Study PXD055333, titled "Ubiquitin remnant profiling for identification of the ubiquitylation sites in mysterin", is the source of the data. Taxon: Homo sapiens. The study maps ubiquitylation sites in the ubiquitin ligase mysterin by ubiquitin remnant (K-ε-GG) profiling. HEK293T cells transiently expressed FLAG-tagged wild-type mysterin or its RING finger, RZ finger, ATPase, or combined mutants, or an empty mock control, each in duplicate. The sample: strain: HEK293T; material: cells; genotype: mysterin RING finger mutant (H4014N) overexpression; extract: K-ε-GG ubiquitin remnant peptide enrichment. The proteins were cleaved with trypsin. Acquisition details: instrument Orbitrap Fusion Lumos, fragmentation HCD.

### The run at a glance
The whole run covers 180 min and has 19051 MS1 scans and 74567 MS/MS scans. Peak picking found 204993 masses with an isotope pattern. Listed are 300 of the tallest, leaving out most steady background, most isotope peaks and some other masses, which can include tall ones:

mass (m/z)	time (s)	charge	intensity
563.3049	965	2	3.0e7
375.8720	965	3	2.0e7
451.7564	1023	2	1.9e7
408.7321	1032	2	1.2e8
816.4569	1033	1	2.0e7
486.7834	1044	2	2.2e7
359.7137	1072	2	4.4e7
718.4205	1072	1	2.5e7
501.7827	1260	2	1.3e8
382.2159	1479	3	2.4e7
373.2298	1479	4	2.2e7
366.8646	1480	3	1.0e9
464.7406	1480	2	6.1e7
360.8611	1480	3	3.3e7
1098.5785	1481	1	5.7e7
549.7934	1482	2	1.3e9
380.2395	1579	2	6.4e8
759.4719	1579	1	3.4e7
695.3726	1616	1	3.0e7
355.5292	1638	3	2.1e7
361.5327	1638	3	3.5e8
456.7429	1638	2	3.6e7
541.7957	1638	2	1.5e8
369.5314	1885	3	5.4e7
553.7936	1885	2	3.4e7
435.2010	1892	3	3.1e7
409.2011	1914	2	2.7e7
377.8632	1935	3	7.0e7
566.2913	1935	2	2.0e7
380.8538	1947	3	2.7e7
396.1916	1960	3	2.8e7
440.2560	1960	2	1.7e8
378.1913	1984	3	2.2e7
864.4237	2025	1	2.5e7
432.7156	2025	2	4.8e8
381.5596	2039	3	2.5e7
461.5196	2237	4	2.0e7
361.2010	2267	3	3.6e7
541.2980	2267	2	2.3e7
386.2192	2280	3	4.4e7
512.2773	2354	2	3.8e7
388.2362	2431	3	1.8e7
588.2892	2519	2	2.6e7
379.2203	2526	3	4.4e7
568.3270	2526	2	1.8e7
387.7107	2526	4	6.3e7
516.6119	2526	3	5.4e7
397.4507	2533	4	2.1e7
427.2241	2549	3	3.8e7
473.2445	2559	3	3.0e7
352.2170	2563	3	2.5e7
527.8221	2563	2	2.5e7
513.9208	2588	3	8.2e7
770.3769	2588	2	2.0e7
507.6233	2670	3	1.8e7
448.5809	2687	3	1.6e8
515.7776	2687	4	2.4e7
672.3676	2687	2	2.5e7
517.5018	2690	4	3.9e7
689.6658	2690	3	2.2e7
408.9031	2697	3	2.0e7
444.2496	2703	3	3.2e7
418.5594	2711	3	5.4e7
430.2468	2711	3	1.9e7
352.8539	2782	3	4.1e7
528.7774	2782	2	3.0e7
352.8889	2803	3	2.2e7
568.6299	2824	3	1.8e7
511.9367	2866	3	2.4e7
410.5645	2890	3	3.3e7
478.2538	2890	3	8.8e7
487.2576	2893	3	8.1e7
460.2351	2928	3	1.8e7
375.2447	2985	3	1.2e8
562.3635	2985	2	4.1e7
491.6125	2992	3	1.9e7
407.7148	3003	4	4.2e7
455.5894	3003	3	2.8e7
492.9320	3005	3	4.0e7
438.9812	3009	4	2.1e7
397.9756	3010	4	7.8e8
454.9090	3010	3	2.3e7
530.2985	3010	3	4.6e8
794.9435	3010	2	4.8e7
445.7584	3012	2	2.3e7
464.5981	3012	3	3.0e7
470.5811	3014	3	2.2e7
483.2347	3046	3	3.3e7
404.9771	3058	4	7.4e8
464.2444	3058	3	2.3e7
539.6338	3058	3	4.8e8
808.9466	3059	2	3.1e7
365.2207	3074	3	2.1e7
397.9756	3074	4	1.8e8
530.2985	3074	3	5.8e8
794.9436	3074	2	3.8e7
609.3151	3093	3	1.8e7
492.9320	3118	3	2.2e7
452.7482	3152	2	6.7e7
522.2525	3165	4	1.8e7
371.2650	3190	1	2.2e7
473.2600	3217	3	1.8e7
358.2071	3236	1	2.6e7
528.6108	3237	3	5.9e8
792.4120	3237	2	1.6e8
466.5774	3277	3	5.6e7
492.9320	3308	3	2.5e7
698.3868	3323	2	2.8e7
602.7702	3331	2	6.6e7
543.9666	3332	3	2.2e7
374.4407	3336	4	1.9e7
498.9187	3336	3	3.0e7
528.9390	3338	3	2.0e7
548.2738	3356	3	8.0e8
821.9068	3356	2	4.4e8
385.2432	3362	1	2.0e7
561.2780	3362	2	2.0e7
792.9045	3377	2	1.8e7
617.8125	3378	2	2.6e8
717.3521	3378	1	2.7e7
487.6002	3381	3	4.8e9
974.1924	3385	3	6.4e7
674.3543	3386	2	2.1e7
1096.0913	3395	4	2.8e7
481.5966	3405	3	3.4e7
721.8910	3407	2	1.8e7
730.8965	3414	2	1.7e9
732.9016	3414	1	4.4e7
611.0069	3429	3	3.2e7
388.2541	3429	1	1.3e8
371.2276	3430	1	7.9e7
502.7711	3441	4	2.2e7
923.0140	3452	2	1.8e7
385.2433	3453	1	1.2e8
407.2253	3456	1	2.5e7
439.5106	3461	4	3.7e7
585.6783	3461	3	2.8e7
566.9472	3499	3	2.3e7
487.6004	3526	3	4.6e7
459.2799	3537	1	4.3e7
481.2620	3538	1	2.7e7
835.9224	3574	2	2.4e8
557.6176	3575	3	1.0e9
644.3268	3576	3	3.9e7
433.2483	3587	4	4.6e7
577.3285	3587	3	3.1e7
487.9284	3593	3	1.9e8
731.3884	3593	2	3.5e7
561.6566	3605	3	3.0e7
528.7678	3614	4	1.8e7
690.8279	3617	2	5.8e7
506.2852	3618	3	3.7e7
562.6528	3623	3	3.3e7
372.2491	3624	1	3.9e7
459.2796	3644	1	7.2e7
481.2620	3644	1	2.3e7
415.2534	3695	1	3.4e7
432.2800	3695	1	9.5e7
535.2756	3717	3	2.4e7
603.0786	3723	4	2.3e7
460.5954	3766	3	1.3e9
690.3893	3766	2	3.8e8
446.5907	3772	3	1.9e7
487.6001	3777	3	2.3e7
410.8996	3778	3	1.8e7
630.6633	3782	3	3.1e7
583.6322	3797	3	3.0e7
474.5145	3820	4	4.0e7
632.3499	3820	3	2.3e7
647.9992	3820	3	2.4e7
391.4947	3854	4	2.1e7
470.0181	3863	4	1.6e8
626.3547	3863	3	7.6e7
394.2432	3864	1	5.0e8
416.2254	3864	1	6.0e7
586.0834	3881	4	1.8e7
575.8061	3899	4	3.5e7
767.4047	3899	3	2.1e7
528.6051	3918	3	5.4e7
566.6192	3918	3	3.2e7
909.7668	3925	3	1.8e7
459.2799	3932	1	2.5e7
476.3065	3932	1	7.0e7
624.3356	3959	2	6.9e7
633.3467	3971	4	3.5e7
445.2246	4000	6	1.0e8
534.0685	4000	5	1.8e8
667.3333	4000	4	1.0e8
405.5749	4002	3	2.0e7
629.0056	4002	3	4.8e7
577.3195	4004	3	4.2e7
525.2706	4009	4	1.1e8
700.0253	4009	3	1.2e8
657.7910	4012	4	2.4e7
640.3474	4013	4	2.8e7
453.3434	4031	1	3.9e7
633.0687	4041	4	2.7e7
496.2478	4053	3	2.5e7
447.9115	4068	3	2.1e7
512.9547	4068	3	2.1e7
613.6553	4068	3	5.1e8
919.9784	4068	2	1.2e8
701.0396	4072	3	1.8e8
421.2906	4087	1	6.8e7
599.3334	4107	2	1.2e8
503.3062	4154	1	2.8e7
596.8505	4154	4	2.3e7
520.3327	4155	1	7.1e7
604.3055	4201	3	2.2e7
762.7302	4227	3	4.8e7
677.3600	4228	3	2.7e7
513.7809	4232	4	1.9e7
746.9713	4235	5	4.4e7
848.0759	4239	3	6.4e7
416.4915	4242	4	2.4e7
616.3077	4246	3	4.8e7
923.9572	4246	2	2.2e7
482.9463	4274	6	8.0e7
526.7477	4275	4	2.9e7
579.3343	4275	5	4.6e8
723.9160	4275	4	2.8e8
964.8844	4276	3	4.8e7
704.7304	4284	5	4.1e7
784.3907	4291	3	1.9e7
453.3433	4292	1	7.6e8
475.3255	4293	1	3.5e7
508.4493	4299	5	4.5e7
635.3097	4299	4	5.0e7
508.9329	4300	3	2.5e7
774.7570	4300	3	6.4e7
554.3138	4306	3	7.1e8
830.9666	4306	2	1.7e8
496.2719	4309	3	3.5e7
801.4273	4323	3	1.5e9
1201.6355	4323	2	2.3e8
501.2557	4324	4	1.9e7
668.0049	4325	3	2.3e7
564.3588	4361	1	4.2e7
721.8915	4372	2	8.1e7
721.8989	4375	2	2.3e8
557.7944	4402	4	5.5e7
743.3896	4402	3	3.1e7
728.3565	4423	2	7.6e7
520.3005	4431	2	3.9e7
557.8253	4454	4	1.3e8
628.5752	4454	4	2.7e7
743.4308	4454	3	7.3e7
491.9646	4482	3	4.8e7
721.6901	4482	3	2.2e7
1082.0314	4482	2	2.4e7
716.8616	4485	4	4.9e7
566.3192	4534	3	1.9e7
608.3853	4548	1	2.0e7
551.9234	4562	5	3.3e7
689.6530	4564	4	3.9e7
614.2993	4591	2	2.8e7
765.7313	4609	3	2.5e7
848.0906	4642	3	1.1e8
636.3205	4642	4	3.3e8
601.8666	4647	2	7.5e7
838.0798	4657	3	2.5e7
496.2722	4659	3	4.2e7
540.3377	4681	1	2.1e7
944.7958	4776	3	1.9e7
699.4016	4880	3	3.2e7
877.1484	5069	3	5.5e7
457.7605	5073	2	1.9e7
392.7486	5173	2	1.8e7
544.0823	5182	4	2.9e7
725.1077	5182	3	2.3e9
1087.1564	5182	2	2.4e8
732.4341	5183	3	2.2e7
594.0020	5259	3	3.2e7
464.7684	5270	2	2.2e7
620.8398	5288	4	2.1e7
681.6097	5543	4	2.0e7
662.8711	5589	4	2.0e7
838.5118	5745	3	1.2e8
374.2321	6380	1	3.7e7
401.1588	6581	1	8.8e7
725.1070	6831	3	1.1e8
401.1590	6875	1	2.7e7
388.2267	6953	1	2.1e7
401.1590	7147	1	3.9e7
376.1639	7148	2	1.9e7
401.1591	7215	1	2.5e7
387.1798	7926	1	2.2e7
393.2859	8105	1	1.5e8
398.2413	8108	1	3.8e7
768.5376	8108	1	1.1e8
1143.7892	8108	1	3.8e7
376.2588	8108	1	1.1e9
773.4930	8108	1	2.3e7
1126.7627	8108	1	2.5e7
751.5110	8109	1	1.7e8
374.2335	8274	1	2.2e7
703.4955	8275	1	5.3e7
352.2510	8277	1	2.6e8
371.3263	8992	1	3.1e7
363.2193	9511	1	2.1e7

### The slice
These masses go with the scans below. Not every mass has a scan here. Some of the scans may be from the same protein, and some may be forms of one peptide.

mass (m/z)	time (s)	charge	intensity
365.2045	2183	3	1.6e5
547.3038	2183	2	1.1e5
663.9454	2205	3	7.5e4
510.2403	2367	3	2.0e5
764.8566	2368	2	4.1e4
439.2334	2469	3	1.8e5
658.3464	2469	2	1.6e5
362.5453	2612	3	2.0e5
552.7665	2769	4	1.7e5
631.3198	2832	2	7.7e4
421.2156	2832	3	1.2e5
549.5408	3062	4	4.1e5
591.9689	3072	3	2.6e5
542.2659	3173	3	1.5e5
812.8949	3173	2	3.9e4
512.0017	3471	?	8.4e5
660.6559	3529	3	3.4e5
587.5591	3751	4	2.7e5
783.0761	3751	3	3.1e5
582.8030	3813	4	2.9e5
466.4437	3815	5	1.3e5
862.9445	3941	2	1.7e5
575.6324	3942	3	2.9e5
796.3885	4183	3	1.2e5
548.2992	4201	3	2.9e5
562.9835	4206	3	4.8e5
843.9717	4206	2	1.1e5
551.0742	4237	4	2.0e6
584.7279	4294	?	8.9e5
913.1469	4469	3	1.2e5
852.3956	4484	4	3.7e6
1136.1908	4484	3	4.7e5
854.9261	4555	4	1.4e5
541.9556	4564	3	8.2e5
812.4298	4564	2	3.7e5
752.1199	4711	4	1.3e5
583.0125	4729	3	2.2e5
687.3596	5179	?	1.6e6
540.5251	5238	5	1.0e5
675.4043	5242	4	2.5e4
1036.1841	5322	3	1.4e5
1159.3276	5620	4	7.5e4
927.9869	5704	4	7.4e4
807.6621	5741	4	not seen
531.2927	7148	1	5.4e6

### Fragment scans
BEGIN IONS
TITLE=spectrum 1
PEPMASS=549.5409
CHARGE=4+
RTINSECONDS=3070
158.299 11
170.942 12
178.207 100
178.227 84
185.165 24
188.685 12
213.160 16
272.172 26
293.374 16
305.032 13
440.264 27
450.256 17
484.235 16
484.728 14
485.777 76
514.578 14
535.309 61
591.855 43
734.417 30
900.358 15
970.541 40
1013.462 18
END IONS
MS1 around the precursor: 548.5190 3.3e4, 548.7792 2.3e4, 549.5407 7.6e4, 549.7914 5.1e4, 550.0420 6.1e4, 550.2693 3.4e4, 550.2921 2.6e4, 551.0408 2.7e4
Identified fragments: y2 +PR at 272.172, y6^2 at 450.256, y7 +A at 970.541, y7^2 at 485.777, y8^2 +V at 535.309, y9^2 +L at 591.855, y12^2 +N(deam)GL at 734.417, b8 at 900.358, b9 +L at 1013.462, LV-CO internal at 185.165, LV internal at 213.160
Peptide call: YPHC(cam)AVN(deam)GLLVAEK(gg)QKPR
Reliability: good
Next best: nothing close
Protein: ER membrane protein complex subunit 8 (EMC8, O43402)

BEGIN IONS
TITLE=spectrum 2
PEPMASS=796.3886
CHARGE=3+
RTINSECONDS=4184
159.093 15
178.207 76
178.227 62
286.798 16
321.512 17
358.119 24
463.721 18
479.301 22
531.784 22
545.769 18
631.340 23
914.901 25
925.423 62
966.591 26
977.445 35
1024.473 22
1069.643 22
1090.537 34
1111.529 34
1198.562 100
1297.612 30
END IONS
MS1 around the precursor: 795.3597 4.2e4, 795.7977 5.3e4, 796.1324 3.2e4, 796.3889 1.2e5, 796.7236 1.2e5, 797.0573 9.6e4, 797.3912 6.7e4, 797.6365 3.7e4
Identified fragments: y4 at 479.301, y8 at 925.423, y10 +SV at 1111.529, y11 +S at 1198.562, y12 +V at 1297.612, b7 at 977.445, b8 +L at 1090.537, b8^2 at 545.769, imm(W) at 159.093
Peptide call: WAK(gg)DSQFLVSSVTDDDFGKK
Reliability: good
Next best: nothing close
Protein: NF-X1-type zinc finger protein NFXL1 (NFXL1, Q6ZNB6)

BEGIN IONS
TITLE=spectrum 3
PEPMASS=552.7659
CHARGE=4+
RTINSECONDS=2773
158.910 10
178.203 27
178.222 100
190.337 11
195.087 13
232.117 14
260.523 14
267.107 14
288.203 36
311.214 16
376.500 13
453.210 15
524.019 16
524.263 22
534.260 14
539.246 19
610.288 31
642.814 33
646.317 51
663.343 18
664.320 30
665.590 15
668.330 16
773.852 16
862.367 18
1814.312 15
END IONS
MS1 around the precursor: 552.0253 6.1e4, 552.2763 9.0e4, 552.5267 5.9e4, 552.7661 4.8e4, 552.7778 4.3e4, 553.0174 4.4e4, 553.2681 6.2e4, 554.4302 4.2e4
Identified fragments: y4 at 664.320, b2 +HE at 267.107, b4 +VS at 453.210, b6 +PL at 663.343, b12^2 at 642.814, y4-H2O at 646.317
Peptide call: HEVSPLPC(cam)HAVGPYSC(cam)K(gg)R
Reliability: good
Next best: nothing close
Protein: NF-X1-type zinc finger protein NFXL1 (NFXL1, Q6ZNB6)

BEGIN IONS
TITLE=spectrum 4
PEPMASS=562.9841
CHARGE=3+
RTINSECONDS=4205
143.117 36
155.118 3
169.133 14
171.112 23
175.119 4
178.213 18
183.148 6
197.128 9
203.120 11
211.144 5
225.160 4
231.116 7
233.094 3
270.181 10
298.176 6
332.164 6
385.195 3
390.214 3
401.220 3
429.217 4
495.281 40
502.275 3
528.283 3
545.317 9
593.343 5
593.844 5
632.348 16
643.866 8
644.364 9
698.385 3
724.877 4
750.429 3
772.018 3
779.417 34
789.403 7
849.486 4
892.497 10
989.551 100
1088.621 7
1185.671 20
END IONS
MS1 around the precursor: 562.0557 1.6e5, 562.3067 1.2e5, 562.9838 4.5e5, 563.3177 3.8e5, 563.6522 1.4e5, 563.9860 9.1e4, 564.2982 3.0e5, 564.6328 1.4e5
Identified fragments: y1 +R at 175.119, y3 +K(gg)Q at 545.317, y4 +S at 632.348, y5 +F at 779.417, y5^2 at 390.214, y6 +L at 892.497, y7 +P at 989.551, y7^2 at 495.281, y8 +V at 1088.621, y9 +P at 1185.671, y9^2 at 593.343, y10^2 +T at 643.866, b2 +AV at 171.112, b3 +V at 270.181, b4 +M at 401.220, b5 +T at 502.275, b7 +PV at 698.385, y3-NH3 at 528.283, a2 at 143.117, PV-CO internal at 169.133, PL-CO internal at 183.148, PV internal at 197.128, VM-CO internal at 203.120, PL internal at 211.144, VM internal at 231.116, MT internal at 233.094, TPV internal at 298.176, VMT internal at 332.164, VMTP internal at 429.217, y9^2 M+1 at 593.844, y10^2 M+1 at 644.364
Peptide call: AVVMTPVPLFSK(gg)QR
Reliability: firm
Next best: nothing close
Protein: Cyclin-G-associated kinase (GAK, O14976)

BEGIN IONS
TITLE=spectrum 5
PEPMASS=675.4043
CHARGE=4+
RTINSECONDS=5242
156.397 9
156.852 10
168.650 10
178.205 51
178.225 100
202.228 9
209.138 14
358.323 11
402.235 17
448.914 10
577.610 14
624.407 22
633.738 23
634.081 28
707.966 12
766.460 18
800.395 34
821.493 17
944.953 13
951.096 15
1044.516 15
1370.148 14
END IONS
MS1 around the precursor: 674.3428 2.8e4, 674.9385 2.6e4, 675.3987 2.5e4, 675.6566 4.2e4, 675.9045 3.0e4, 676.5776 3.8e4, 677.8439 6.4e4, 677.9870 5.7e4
Identified fragments: y4 at 402.235, y7 +PWD at 800.395, y9 +ML at 1044.516, y22^3 at 821.493, b17^3 at 633.738, b20^3 +PWD at 766.460, a2 at 209.138
Peptide call: HVLLRQGVLGIKVKIMLPWDPTGK
Reliability: tentative
Next best: nothing close
Protein: Small ribosomal subunit protein uS3 (RPS3, P23396), if the peptide is right

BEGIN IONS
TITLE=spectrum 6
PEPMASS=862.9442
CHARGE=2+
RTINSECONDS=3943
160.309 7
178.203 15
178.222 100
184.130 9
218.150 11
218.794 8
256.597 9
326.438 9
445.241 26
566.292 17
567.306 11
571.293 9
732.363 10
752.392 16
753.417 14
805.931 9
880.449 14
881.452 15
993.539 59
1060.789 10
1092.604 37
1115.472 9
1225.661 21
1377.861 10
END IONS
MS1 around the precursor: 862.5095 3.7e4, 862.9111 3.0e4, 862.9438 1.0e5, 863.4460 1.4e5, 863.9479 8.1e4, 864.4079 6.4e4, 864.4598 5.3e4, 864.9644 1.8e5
Identified fragments: y2 +AK at 218.150, y5 +ANY at 566.292, y7 +SV at 752.392, y8 +Q at 880.449, y9 +I at 993.539, y10 +V at 1092.604, b10-H2O^2 at 571.293, y8 M+1 at 881.452
Peptide call: DTSSK(gg)VIQSVANYAK
Reliability: good
Next best: nothing close
Protein: Cyclin-G-associated kinase (GAK, O14976)

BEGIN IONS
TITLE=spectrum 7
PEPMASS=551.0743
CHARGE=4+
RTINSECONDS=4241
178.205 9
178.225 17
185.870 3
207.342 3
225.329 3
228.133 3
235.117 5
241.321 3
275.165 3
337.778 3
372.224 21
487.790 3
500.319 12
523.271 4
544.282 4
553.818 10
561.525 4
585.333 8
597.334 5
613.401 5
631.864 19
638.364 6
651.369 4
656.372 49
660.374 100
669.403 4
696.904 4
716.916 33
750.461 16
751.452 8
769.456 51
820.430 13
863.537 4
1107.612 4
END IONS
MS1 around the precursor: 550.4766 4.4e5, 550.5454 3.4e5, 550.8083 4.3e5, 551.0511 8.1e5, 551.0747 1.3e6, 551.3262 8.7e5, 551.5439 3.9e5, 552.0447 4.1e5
Identified fragments: y4 at 372.224, y5 +K at 500.319, y6 +I at 613.401, y7 +H at 750.461, y8 +I at 863.537, y10^2 +DQ at 553.818, y12^2 +GV at 631.864, y13^2 +G at 660.374, y14^2 +L at 716.916, b5 at 585.333, b6 +A at 656.372, b7 +I at 769.456, y9-NH3^2 at 487.790, y13-H2O^2 at 651.369, b6-H2O at 638.364, b7-H2O at 751.452, b12-NH3^2 at 597.334, LGG internal at 228.133
Peptide call: SK(gg)LAAAILGGVDQIHIKPGAK
Reliability: firm
Next best: nothing close
Protein: rRNA 2'-O-methyltransferase fibrillarin (FBL, P22087)

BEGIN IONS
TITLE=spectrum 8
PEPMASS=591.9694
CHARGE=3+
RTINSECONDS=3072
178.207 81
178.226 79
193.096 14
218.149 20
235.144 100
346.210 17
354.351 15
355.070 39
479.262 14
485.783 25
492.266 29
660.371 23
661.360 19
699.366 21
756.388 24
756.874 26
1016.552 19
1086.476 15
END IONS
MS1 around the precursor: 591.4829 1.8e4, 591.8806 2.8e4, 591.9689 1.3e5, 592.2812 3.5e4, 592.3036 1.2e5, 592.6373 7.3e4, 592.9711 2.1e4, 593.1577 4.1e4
Identified fragments: y2 +AK at 218.149, y3 +Q at 346.210, y6 +SNI at 660.371, y8 +K(gg)N at 1016.552, y12^2 at 756.388, a2 at 235.144
Peptide call: YVFGYQK(gg)NSNIQAK
Reliability: good
Next best: nothing close
Protein: SHC SH2 domain-binding protein 1 (SHCBP1, Q8NEM2)

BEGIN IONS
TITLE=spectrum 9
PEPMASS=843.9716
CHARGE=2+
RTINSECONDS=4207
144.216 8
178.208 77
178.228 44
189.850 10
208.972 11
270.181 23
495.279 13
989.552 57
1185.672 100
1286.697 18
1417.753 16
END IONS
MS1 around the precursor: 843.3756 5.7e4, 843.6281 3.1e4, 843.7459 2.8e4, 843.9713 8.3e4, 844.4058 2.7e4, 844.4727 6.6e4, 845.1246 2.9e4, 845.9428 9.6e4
The same neutral mass as scan 4, at another charge and at about the same time. Recurring here: scan 4's b3, y7, y7^2 and y9.
Identified fragments: y7 at 989.552, y7^2 at 495.279, y9 +PV at 1185.672, y11 +MT at 1417.753, b3 +AVV at 270.181
Peptide call: AVVMTPVPLFSK(gg)QR
Reliability: good
Next best: nothing close
Protein: Cyclin-G-associated kinase (GAK, O14976)

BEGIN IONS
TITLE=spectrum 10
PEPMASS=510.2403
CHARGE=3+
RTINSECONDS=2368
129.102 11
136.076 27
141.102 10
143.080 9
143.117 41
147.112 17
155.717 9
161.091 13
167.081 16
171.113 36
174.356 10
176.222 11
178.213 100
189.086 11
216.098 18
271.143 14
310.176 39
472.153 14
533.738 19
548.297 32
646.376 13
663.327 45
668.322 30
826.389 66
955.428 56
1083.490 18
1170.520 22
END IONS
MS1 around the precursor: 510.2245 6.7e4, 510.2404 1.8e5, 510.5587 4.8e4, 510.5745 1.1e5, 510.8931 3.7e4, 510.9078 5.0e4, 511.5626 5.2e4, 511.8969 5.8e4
Identified fragments: y3 +K(gg)MR at 548.297, y4 +D at 663.327, y5 +Y at 826.389, y6 +E at 955.428, y7 +Q at 1083.490, y8 +S at 1170.520, b2 +VA at 171.113, y7-NH3^2 at 533.738, a2 at 143.117, ST-CO internal at 161.091, ST internal at 189.086, SQ internal at 216.098, imm(Y) at 136.076
Peptide call: VASTSQEYDK(gg)MR
Reliability: firm
Next best: nothing close
Protein: Cyclin-G-associated kinase (GAK, O14976)

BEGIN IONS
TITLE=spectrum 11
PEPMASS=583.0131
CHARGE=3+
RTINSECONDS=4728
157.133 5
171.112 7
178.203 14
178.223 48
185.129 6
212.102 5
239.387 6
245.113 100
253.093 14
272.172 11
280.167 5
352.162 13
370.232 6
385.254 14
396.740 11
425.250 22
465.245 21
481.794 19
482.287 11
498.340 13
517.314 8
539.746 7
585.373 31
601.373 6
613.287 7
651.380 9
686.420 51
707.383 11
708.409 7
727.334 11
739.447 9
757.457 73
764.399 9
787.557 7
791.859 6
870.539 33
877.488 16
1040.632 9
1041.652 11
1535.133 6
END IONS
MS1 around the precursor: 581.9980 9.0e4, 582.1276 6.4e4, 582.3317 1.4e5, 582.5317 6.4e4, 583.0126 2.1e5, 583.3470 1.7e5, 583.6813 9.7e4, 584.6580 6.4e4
Identified fragments: y2 +PR at 272.172, y3 +L at 385.254, y4 +L at 498.340, y5 +S at 585.373, y6 +T at 686.420, y7 +A at 757.457, y8 +L at 870.539, b2 +HD at 253.093, b3 +V at 352.162, b4 +I at 465.245, b5 +K(gg) at 707.383, b6 +G at 764.399, b7 +L at 877.488, y7-H2O at 739.447, LA-CO internal at 157.133, GL internal at 171.112, LA internal at 185.129
Peptide call: HDVIK(gg)GLLATSLLPR
Reliability: firm
Next best: nothing close
Protein: RNA polymerase II-associated protein 1 (RPAP1, Q9BWH6)

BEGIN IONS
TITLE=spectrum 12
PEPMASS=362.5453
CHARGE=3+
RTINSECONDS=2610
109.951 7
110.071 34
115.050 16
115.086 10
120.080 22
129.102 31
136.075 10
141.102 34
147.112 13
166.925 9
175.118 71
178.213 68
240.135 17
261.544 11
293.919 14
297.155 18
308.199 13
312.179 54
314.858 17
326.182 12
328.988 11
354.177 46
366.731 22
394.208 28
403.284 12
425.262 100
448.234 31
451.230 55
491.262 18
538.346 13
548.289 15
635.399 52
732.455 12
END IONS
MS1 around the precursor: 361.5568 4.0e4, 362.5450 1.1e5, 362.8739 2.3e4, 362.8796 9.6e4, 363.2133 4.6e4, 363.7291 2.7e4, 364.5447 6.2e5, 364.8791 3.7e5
Identified fragments: y1 +R at 175.118, y2 +H at 312.179, y3 +I at 425.262, y4 +I at 538.346, y5 +P at 635.399, y6 +P at 732.455, y6^2 at 366.731, b2 +(pyro)-QK(gg) at 354.177, b3 +P at 451.230, b4 +P at 548.289, a2 at 326.182, PPI internal at 308.199, imm(H) at 110.071
Peptide call: (pyro)-QK(gg)PPIIHR
Reliability: firm
Next best: nothing close
Protein: Cyclin-G-associated kinase (GAK, O14976)

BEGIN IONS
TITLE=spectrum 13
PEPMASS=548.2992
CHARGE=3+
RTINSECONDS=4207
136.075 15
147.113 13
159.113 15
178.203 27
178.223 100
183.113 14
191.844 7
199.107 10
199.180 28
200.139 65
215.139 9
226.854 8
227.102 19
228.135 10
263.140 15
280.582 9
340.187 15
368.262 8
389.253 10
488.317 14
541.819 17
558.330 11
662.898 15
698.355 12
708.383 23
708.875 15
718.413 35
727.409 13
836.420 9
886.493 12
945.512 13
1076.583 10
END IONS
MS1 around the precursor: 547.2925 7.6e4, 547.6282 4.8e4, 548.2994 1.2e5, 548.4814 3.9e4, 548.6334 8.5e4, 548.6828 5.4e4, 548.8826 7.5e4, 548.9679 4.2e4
Identified fragments: y1 +K at 147.113, y2 +K(gg) at 389.253, y3 +V at 488.317, y5 +TE at 718.413, y8 +MNI at 1076.583, y11^2 +PEI at 708.383, b2 +NL at 228.135, b6 at 698.355, a2 at 200.139, LPE internal at 340.187
Peptide call: NLPEIMNITEVK(gg)K
Reliability: firm
Next best: nothing close
Protein: EKC/KEOPS complex subunit TPRKB (TPRKB, Q9Y3C4)

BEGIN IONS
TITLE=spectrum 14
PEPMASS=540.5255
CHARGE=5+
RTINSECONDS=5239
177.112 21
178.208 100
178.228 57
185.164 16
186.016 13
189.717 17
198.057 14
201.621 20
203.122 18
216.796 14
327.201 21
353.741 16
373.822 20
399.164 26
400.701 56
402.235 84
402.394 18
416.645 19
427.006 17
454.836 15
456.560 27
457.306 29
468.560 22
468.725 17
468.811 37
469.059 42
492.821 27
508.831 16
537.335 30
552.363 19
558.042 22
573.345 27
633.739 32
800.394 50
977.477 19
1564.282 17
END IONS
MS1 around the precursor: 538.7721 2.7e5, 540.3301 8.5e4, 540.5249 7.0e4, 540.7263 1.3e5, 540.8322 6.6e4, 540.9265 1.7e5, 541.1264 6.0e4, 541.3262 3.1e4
Identified fragments: y4 at 402.235, y4^2 at 201.621, y7 +PWD at 800.394, y7^2 at 400.701, b9^2 at 508.831, b10^2 +G at 537.335, b15^3 at 552.363, b17^3 +ML at 633.739, GVLG internal at 327.201, PWD internal at 399.164
Peptide call: HVLLRQGVLGIKVKIMLPWDPTGK
Reliability: tentative
Next best: nothing close
Protein: Small ribosomal subunit protein uS3 (RPS3, P23396), if the peptide is right

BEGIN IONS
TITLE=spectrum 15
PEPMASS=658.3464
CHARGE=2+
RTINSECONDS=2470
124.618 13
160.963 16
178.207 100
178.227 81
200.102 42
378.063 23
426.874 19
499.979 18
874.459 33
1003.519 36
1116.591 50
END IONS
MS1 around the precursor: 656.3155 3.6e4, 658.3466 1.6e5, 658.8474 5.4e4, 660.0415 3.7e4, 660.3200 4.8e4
Identified fragments: y6 at 874.459, y7 +E at 1003.519, y8 +I at 1116.591, b2 +AQ at 200.102
Peptide call: AQIEELK(gg)NEK
Reliability: fair
Next best: AQIEELKNEK(gg) (speculative)
The peaks do not settle the modification site.
Protein: Cyclic AMP-dependent transcription factor ATF-3 (ATF3, P18847)

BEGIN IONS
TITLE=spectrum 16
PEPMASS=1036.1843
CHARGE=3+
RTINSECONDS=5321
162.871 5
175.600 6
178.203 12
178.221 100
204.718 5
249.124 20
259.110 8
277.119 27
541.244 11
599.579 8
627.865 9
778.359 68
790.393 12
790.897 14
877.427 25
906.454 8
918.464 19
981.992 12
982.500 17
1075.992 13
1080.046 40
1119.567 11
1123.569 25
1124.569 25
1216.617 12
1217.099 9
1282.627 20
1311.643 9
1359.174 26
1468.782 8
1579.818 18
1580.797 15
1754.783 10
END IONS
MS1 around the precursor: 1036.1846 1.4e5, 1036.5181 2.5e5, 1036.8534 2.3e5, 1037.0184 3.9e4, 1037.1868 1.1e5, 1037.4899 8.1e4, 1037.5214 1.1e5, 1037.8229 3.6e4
Identified fragments: y7 at 778.359, y8 +V at 877.427, y9 +K(gg) at 1119.567, y10 +Y at 1282.627, y18^2 at 981.992, y20^2 +PV at 1080.046, y21^2 +S at 1123.569, y22^2 +W at 1216.617, y25^2 +PTS at 1359.174, y25^3 at 906.454, b2 +EF at 277.119, b2-H2O at 259.110, b13-H2O at 1311.643, a2 at 249.124, y18^2 M+1 at 982.500
Peptide call: EFLPTSWSPVGAGPTPSLYK(gg)VPC(cam)ATAMK
Reliability: good
Next best: nothing close
Protein: RNA polymerase II-associated protein 1 (RPAP1, Q9BWH6)

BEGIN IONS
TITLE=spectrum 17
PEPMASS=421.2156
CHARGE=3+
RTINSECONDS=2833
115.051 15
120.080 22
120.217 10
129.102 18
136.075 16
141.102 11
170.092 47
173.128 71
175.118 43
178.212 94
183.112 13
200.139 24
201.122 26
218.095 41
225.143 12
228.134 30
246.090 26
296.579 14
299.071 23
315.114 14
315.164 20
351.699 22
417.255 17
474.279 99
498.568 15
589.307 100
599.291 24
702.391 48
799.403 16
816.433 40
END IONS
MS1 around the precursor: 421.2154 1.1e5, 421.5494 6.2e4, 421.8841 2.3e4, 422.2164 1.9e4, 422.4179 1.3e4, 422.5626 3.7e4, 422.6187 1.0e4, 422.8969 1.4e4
Identified fragments: y1 +R at 175.118, y2 +K(gg) at 417.255, y3 +G at 474.279, y4 +D at 589.307, y5 +I at 702.391, y5^2 at 351.699, y6 +N at 816.433, b2 +NM at 246.090, y6-NH3 at 799.403, b3-H2O at 315.114, a2 at 218.095, SL-CO internal at 173.128, SL-H2O internal at 183.112, LN-CO internal at 200.139, SL internal at 201.122, LN internal at 228.134, SLN internal at 315.164
Peptide call: NMSLNIDGK(gg)R
Reliability: firm
Next best: nothing close
Protein: GTP-binding protein Di-Ras1 (DIRAS1, O95057)

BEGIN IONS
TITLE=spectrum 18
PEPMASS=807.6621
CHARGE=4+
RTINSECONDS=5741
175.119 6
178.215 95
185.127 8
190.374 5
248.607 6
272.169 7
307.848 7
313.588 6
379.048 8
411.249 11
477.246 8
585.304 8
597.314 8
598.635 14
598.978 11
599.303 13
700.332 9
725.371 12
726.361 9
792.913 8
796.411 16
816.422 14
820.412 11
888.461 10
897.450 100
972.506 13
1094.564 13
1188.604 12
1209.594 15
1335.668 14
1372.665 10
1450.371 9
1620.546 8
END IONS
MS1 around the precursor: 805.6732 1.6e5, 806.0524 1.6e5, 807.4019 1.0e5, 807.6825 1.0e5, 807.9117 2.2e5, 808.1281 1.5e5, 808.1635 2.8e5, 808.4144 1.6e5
Identified fragments: y1 +R at 175.119, y3 +HV at 411.249, y5 +AD at 597.314, y7 +GA at 725.371, y8 +A at 796.411, y11 +GLQ at 1094.564, y12 +D at 1209.594, y13 +Y at 1372.665, y16^2 +GPL at 820.412, y18^2 +PG at 897.450, y18^3 at 598.635, b3 +SK(gg)F at 477.246, b6 +PEL at 816.422, b10 at 1188.604, b11 +F at 1335.668, y18-H2O^2 at 888.461, PGGPLY internal at 585.304
Peptide call: SK(gg)FPELPFGAFVPGGPLYDGLQAGAADHVR
Reliability: good
Next best: nothing close
Protein: Mitochondrial dynamics protein MID49 (MIEF2, Q96C03)

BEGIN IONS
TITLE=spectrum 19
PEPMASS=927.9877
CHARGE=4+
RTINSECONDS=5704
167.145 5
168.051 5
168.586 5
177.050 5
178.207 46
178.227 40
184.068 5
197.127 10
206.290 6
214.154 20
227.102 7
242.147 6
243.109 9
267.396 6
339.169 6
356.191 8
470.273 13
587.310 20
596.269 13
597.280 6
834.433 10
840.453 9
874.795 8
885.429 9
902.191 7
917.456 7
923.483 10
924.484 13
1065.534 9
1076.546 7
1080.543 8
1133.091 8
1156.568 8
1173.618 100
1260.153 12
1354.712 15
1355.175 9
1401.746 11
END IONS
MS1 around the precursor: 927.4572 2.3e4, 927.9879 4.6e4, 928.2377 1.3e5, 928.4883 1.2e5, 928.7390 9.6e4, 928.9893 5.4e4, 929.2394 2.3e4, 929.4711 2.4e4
Identified fragments: y7 at 834.433, y9 +EI at 1076.546, y10 +P at 1173.618, y10^2 at 587.310, b2 +QI at 242.147, b3 +N at 356.191, y10-NH3 at 1156.568, y24-H2O^2 at 1401.746, b3-NH3 at 339.169, b5-NH3 at 596.269, b21-NH3^2 at 1260.153, a2 at 214.154, parent-H2O^4 at 923.483, PE internal at 227.102, NQ internal at 243.109, LK(gg)N internal at 470.273
Peptide call: QINQEYLISQVEGHQVSLK(gg)NLPEIMNITEVK
Reliability: tentative
Next best: nothing close
Protein: EKC/KEOPS complex subunit TPRKB (TPRKB, Q9Y3C4), if the peptide is right

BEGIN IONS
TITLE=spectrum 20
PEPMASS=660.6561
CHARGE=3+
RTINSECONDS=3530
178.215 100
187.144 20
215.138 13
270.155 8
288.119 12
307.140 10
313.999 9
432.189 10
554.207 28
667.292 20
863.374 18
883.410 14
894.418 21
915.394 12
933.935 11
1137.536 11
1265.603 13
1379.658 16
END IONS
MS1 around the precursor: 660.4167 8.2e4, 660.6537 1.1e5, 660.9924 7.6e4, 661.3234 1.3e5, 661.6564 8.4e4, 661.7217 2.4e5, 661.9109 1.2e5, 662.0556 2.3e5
Identified fragments: y2 +C(cam)K at 307.140, y4 +SC(cam) at 554.207, y5 +L at 667.292, y7 +NL at 894.418, y9 +EK(gg) at 1265.603, y10 +N at 1379.658, y14^2 at 883.410, y15^2 +T at 933.935, b2 +IT at 215.138, a2 at 187.144, TAD internal at 288.119
Peptide call: ITTADVNEK(gg)NLLSC(cam)C(cam)K
Reliability: firm
Next best: nothing close
Protein: NF-X1-type zinc finger protein NFXL1 (NFXL1, Q6ZNB6)

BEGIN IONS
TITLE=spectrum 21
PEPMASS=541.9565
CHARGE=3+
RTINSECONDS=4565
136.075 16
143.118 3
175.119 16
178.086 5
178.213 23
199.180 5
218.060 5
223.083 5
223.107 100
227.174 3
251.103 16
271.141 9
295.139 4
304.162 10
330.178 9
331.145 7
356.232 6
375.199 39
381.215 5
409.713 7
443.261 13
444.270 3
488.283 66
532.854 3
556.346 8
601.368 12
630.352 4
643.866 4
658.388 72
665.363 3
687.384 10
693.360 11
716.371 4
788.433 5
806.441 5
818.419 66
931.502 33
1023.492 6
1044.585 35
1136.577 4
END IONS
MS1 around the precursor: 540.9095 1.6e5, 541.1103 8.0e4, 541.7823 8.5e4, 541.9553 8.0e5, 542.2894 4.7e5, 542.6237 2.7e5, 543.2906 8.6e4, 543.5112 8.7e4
Identified fragments: y1 +R at 175.119, y2 +E at 304.162, y3 +A at 375.199, y4 +L at 488.283, y5 +L at 601.368, y6 +G at 658.388, y7 +C(cam) at 818.419, y7^2 at 409.713, y8 +L at 931.502, y9 +L at 1044.585, y10^2 +K(gg) at 643.866, y11^2 +S at 687.384, b2 +SY at 251.103, b5 +SK(gg)L at 693.360, b6 +L at 806.441, b8 +C(cam)G at 1023.492, b9 +L at 1136.577, b6-H2O at 788.433, b12-H2O^2 at 716.371, a2 at 223.107, a5 at 665.363, LL-CO internal at 199.180, C(cam)G internal at 218.060, LL internal at 227.174, SK(gg) internal at 330.178, LC(cam)G internal at 331.145, K(gg)L internal at 356.232, SK(gg)L internal at 443.261, SK(gg)LL internal at 556.346, imm(Y) at 136.075
Peptide call: SYSK(gg)LLC(cam)GLLAER
Reliability: firm
Next best: nothing close
Protein: Macrophage migration inhibitory factor (MIF, P14174)

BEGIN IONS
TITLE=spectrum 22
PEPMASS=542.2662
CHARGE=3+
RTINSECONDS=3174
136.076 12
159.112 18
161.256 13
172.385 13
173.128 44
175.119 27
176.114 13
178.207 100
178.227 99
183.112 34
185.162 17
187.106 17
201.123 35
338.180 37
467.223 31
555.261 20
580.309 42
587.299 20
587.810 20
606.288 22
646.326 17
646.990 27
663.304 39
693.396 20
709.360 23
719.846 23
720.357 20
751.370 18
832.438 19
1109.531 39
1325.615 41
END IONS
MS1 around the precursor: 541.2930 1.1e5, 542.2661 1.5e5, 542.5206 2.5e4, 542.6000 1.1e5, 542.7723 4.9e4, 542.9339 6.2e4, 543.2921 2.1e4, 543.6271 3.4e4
Identified fragments: y1 +R at 175.119, y2 +Y at 338.180, y3 +E at 467.223, y4 +I at 580.309, y8 at 1109.531, y8^2 at 555.261, y10 +SE at 1325.615, y10^2 at 663.304, y11^2 +I at 719.846, b2 +VS at 187.106, a2 at 159.112, imm(Y) at 136.076
Peptide call: VSISEGDDK(gg)IEYR
Reliability: firm
Next best: nothing close
Protein: rRNA 2'-O-methyltransferase fibrillarin (FBL, P22087)

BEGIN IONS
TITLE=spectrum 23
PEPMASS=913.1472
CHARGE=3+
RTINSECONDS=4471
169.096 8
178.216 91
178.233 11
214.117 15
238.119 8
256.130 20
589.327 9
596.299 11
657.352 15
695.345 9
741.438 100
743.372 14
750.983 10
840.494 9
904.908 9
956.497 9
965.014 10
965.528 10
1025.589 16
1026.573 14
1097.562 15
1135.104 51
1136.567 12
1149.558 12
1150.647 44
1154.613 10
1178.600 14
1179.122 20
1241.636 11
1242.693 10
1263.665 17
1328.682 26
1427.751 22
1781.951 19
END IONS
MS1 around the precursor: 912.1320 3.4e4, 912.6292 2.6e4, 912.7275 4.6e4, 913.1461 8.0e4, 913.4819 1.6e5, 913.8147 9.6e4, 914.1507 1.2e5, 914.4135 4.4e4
Identified fragments: y5 at 741.438, y6 +V at 840.494, y8 +GQ at 1025.589, y9 +E at 1154.613, y10 +S at 1241.636, y11 +S at 1328.682, y12 +V at 1427.751, y16 at 1781.951, y17^2 +F at 965.014, y21^2 at 1135.104, y22^2 +S at 1178.600, b2 +VN at 214.117, b10 at 956.497, PA internal at 169.096, PAS-H2O internal at 238.119, PAS internal at 256.130
Peptide call: VNPASPSGVFPASVVSSEGQVPNLK(gg)R
Reliability: good
Next best: nothing close
Protein: tRNA wybutosine-synthesizing protein 4 (LCMT2, O60294)

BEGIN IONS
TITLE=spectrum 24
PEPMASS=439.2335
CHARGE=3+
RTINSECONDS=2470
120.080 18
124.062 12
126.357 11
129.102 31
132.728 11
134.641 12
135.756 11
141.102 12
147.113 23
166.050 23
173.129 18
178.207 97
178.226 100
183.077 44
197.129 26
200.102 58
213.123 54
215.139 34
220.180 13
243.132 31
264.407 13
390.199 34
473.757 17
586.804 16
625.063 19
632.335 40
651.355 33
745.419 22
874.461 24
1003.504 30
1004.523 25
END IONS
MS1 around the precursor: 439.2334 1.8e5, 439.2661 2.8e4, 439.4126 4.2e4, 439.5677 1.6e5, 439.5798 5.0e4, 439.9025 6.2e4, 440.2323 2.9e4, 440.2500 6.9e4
Identified fragments: y1 +K at 147.113, y3 +NE at 390.199, y4 +K(gg) at 632.335, y5 +L at 745.419, y6 +E at 874.461, y7 +E at 1003.504, b2 +AQ at 200.102, y1-H2O at 129.102, b2-NH3 at 183.077
Peptide call: AQIEELK(gg)NEK
Reliability: firm
Next best: nothing close
Protein: Cyclic AMP-dependent transcription factor ATF-3 (ATF3, P18847)

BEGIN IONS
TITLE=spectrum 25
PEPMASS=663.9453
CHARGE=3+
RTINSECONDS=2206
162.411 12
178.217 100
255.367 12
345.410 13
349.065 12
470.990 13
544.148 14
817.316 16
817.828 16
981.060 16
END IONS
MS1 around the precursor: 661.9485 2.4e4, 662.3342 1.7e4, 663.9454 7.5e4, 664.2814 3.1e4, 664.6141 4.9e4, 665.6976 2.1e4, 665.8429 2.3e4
Identified fragments: y14^2 at 817.316
Peptide call: NK(gg)AGPEC(cam)LHC(cam)EEGC(cam)SK
Reliability: tentative
Next best: nothing close
Protein: NF-X1-type zinc finger protein NFXL1 (NFXL1, Q6ZNB6), if the peptide is right

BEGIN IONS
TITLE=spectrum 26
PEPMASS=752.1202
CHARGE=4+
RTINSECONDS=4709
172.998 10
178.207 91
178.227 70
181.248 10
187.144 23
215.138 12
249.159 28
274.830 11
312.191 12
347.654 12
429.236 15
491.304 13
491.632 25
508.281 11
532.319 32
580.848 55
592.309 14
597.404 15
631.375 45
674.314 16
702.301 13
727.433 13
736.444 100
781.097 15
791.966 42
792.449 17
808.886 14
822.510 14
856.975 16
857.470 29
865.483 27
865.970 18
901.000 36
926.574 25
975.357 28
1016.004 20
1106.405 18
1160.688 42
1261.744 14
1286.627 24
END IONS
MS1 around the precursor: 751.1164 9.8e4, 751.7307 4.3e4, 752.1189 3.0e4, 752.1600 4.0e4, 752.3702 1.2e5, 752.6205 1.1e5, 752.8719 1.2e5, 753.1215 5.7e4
Identified fragments: y5 at 597.404, y7 +SK(gg) at 926.574, y8^2 +H at 532.319, y9 +P at 1160.688, y9^2 at 580.848, y10 +T at 1261.744, y10^2 at 631.375, y12^2 +PI at 736.444, y12^3 at 491.304, y14^2 +EE at 865.483, y15^2 +A at 901.000, b7 at 975.357, b8 +M at 1106.405, y6-NH3 at 822.510, y12-H2O^2 at 727.433, y13-H2O^2 at 791.966, y13-NH3^2 at 792.449, y14-NH3^2 at 856.975, a2 at 249.159, IT-CO internal at 187.144, IT internal at 215.138, PIT internal at 312.191, y14-NH3^2 M+1 at 857.470
Peptide call: YIEYMC(cam)DMVAEEPITPHSK(gg)PILVR
Reliability: good
Next best: nothing close
Protein: Cyclin-G-associated kinase (GAK, O14976)

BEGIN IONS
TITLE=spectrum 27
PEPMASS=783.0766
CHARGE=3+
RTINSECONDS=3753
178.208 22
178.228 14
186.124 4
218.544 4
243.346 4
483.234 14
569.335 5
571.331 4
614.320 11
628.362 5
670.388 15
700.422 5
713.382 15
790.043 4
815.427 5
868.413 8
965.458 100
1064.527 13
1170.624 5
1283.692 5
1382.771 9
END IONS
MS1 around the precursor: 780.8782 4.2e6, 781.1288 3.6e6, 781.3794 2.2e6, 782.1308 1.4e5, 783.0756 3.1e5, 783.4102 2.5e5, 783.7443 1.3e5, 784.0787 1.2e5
Identified fragments: y8 at 868.413, y9 +P at 965.458, y9^2 at 483.234, y10 +V at 1064.527, b2 +GK at 186.124, b6 at 614.320, b7 +V at 713.382, b10 +TK(gg)N at 1170.624, b11 +L at 1283.692, b12 +V at 1382.771
Peptide call: GKEDALVTK(gg)NLVPGESVYGEK
Reliability: good
Next best: nothing close
Protein: rRNA 2'-O-methyltransferase fibrillarin (FBL, P22087)

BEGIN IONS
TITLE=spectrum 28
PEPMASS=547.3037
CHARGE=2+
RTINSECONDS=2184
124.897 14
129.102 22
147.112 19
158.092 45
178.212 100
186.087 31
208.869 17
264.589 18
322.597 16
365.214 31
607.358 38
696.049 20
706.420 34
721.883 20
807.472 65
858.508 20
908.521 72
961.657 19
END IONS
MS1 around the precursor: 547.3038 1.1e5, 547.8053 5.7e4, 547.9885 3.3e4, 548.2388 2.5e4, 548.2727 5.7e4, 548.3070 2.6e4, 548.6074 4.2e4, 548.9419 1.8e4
Identified fragments: y1 +K at 147.112, y3 +FA at 365.214, y4 +K(gg) at 607.358, y5 +V at 706.420, y6 +T at 807.472, y7 +T at 908.521, b2 +NA at 186.087, y1-H2O at 129.102, a2 at 158.092
Peptide call: NATTVK(gg)FAK
Reliability: firm
Next best: nothing close
Protein: Cyclin-G-associated kinase (GAK, O14976)

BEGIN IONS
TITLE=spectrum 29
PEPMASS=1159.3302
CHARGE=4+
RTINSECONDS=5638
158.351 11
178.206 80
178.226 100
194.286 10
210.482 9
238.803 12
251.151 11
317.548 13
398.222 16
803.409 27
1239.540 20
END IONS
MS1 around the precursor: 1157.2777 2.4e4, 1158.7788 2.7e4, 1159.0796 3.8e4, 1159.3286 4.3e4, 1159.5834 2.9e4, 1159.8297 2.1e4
Identified fragments: y7 at 803.409, y10 +C(cam)FE at 1239.540, b2 +IH at 251.151, b3 +F at 398.222
Peptide call: IHFPLATYAPVISAEK(gg)AYHEQLTVAEITNAC(cam)FEPANQM(ox)VK at M+2
Reliability: tentative
Next best: nothing close
Protein: Tubulin alpha-1C chain (TUBA1C, Q9BQE3), if the peptide is right

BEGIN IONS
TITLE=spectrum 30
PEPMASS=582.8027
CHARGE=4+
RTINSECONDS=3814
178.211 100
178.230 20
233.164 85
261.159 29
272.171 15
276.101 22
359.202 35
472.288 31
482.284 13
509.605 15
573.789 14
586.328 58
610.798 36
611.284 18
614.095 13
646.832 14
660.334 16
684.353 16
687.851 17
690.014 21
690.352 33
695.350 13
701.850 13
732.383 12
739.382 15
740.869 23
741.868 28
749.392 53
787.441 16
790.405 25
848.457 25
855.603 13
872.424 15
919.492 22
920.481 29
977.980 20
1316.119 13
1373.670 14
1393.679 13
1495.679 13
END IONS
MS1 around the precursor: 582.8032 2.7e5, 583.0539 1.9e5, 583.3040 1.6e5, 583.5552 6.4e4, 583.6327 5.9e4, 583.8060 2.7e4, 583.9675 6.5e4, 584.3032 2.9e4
Identified fragments: y2 +PR at 272.171, y3 +S at 359.202, y4 +L at 472.288, y5 +N at 586.328, y6 +Y at 749.392, y7 +V at 848.457, y8 +A at 919.492, y12 at 1373.670, y16^2 at 977.980, y17^3 +L at 690.014, b2 +LF at 261.159, b12^2 at 740.869, b13^2 +V at 790.405, a2 at 233.164, y17^3 M+1 at 690.352
Peptide call: LFLDSK(gg)HPGHYAVYNLSPR
Reliability: firm
Next best: nothing close
Protein: Cyclin-G-associated kinase (GAK, O14976)

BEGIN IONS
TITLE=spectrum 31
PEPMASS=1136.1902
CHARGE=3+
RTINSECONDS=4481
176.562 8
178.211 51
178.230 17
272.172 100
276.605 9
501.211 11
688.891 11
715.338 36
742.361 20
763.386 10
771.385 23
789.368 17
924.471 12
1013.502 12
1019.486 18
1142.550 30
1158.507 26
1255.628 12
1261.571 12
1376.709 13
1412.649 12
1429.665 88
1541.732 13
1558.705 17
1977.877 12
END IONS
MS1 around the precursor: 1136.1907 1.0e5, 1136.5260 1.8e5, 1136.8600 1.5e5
Identified fragments: y2 +PR at 272.172, y5 +K(gg)C(cam)D at 789.368, y7 +MV at 1019.486, y9 +NQ at 1261.571, y11 +PA at 1429.665, y11^2 at 715.338, y12 +E at 1558.705, b4 at 501.211, b6 +QL at 742.361, b9 +TVA at 1013.502, b10 +E at 1142.550, b11 +I at 1255.628, b14 +TNA at 1541.732, b14^2 at 771.385, b17 +C(cam)FE at 1977.877, y11-NH3 at 1412.649, b8-H2O at 924.471
Peptide call: AYHEQLTVAEITNAC(cam)FEPANQMVK(gg)C(cam)DPR
Reliability: good
Next best: nothing close
Protein: Tubulin alpha-1C chain (TUBA1C, Q9BQE3)

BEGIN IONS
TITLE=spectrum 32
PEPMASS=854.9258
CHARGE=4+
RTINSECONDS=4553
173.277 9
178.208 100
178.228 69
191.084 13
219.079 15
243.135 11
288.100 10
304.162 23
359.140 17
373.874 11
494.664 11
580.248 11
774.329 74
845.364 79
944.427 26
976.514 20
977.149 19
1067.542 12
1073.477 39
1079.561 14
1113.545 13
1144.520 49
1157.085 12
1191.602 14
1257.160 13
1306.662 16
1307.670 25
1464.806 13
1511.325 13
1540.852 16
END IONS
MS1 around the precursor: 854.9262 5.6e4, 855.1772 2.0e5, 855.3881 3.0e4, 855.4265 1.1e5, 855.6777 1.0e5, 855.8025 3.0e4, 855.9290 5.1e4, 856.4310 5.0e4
Identified fragments: y2 +ER at 304.162, y6 at 774.329, y7 +A at 845.364, y8 +V at 944.427, y9 +E at 1073.477, y10 +A at 1144.520, y23^2 at 1306.662, b2 +MS at 219.079, b3-H2O at 288.100, b4-H2O at 359.140, a2 at 191.084, LE internal at 243.135
Peptide call: MSSALESVTVSDRPLGVSITK(gg)AEVAPEEDER
Reliability: good
Next best: nothing close
Protein: Cyclic AMP-dependent transcription factor ATF-3 (ATF3, P18847)

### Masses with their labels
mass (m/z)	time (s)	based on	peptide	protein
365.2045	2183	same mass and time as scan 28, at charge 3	NATTVK(gg)FAK	GAK
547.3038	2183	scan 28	NATTVK(gg)FAK	GAK
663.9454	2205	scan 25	NK(gg)AGPEC(cam)LHC(cam)EEGC(cam)SK (uncertain)	NFXL1, if the peptide is right
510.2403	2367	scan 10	VASTSQEYDK(gg)MR	GAK
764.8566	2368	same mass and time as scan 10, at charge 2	VASTSQEYDK(gg)MR	GAK
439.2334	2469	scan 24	AQIEELK(gg)NEK	ATF3
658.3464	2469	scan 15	AQIEELK(gg)NEK (site uncertain)	ATF3
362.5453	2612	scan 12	(pyro)-QK(gg)PPIIHR	GAK
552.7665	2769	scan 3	HEVSPLPC(cam)HAVGPYSC(cam)K(gg)R	NFXL1
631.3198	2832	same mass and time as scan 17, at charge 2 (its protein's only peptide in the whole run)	NMSLNIDGK(gg)R	DIRAS1 (rests on one peptide)
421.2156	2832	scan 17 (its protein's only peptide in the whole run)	NMSLNIDGK(gg)R	DIRAS1 (rests on one peptide)
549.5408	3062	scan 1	YPHC(cam)AVN(deam)GLLVAEK(gg)QKPR	EMC8
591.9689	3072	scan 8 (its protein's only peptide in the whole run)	YVFGYQK(gg)NSNIQAK	SHCBP1 (rests on one peptide)
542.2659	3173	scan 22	VSISEGDDK(gg)IEYR	FBL
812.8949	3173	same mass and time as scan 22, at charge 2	VSISEGDDK(gg)IEYR	FBL
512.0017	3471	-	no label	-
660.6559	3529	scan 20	ITTADVNEK(gg)NLLSC(cam)C(cam)K	NFXL1
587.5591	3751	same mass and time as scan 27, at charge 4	GKEDALVTK(gg)NLVPGESVYGEK	FBL
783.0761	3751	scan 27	GKEDALVTK(gg)NLVPGESVYGEK	FBL
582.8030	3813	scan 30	LFLDSK(gg)HPGHYAVYNLSPR	GAK
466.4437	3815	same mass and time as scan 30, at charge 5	LFLDSK(gg)HPGHYAVYNLSPR	GAK
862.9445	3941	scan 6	DTSSK(gg)VIQSVANYAK	GAK
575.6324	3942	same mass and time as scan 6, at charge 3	DTSSK(gg)VIQSVANYAK	GAK
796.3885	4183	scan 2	WAK(gg)DSQFLVSSVTDDDFGKK	NFXL1
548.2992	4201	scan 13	NLPEIMNITEVK(gg)K	TPRKB
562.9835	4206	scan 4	AVVMTPVPLFSK(gg)QR	GAK
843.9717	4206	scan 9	AVVMTPVPLFSK(gg)QR	GAK
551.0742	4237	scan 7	SK(gg)LAAAILGGVDQIHIKPGAK	FBL
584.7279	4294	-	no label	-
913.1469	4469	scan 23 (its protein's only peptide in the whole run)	VNPASPSGVFPASVVSSEGQVPNLK(gg)R	LCMT2 (rests on one peptide)
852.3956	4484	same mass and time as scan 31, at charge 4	AYHEQLTVAEITNAC(cam)FEPANQMVK(gg)C(cam)DPR	TUBA1C
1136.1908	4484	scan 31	AYHEQLTVAEITNAC(cam)FEPANQMVK(gg)C(cam)DPR	TUBA1C
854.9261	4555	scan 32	MSSALESVTVSDRPLGVSITK(gg)AEVAPEEDER	ATF3
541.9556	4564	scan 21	SYSK(gg)LLC(cam)GLLAER	MIF
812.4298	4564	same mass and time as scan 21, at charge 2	SYSK(gg)LLC(cam)GLLAER	MIF
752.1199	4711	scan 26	YIEYMC(cam)DMVAEEPITPHSK(gg)PILVR	GAK
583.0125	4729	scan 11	HDVIK(gg)GLLATSLLPR	RPAP1
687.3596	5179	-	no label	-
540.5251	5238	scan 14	HVLLRQGVLGIKVKIMLPWDPTGK (uncertain)	RPS3, if the peptide is right
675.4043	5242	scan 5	HVLLRQGVLGIKVKIMLPWDPTGK (uncertain)	RPS3, if the peptide is right
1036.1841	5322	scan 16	EFLPTSWSPVGAGPTPSLYK(gg)VPC(cam)ATAMK	RPAP1
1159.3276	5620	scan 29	IHFPLATYAPVISAEK(gg)AYHEQLTVAEITNAC(cam)FEPANQM(ox)VK at M+2 (uncertain)	TUBA1C, if the peptide is right
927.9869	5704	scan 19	QINQEYLISQVEGHQVSLK(gg)NLPEIMNITEVK (uncertain)	TPRKB, if the peptide is right
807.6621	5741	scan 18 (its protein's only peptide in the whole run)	SK(gg)FPELPFGAFVPGGPLYDGLQAGAADHVR	MIEF2 (rests on one peptide)
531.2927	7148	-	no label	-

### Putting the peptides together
- Scans 2, 3 and 20: 3 peptides of NF-X1-type zinc finger protein NFXL1 (NFXL1, Q6ZNB6). These scans cover residues 191-210, 645-662 and 751-766 of its 911 residues. Scan 25 may belong here too.
- Scans 4, 6, 9, 10, 12, 26, 28 and 30: 7 peptides of Cyclin-G-associated kinase (GAK, O14976). These scans cover residues 165-172, 391-405, 440-458, 555-592, 608-619 and 677-685 of its 1311 residues.
- Scans 7, 22 and 27: 3 peptides of rRNA 2'-O-methyltransferase fibrillarin (FBL, P22087). These scans cover residues 101-121, 123-135 and 142-162 of its 321 residues.
- Scans 11 and 16: 2 peptides of RNA polymerase II-associated protein 1 (RPAP1, Q9BWH6). These scans cover residues 533-547 and 596-623 of its 1393 residues.
- Scans 15, 24 and 32: 2 peptides of Cyclic AMP-dependent transcription factor ATF-3 (ATF3, P18847). These scans cover residues 58-88 and 130-139 of its 181 residues.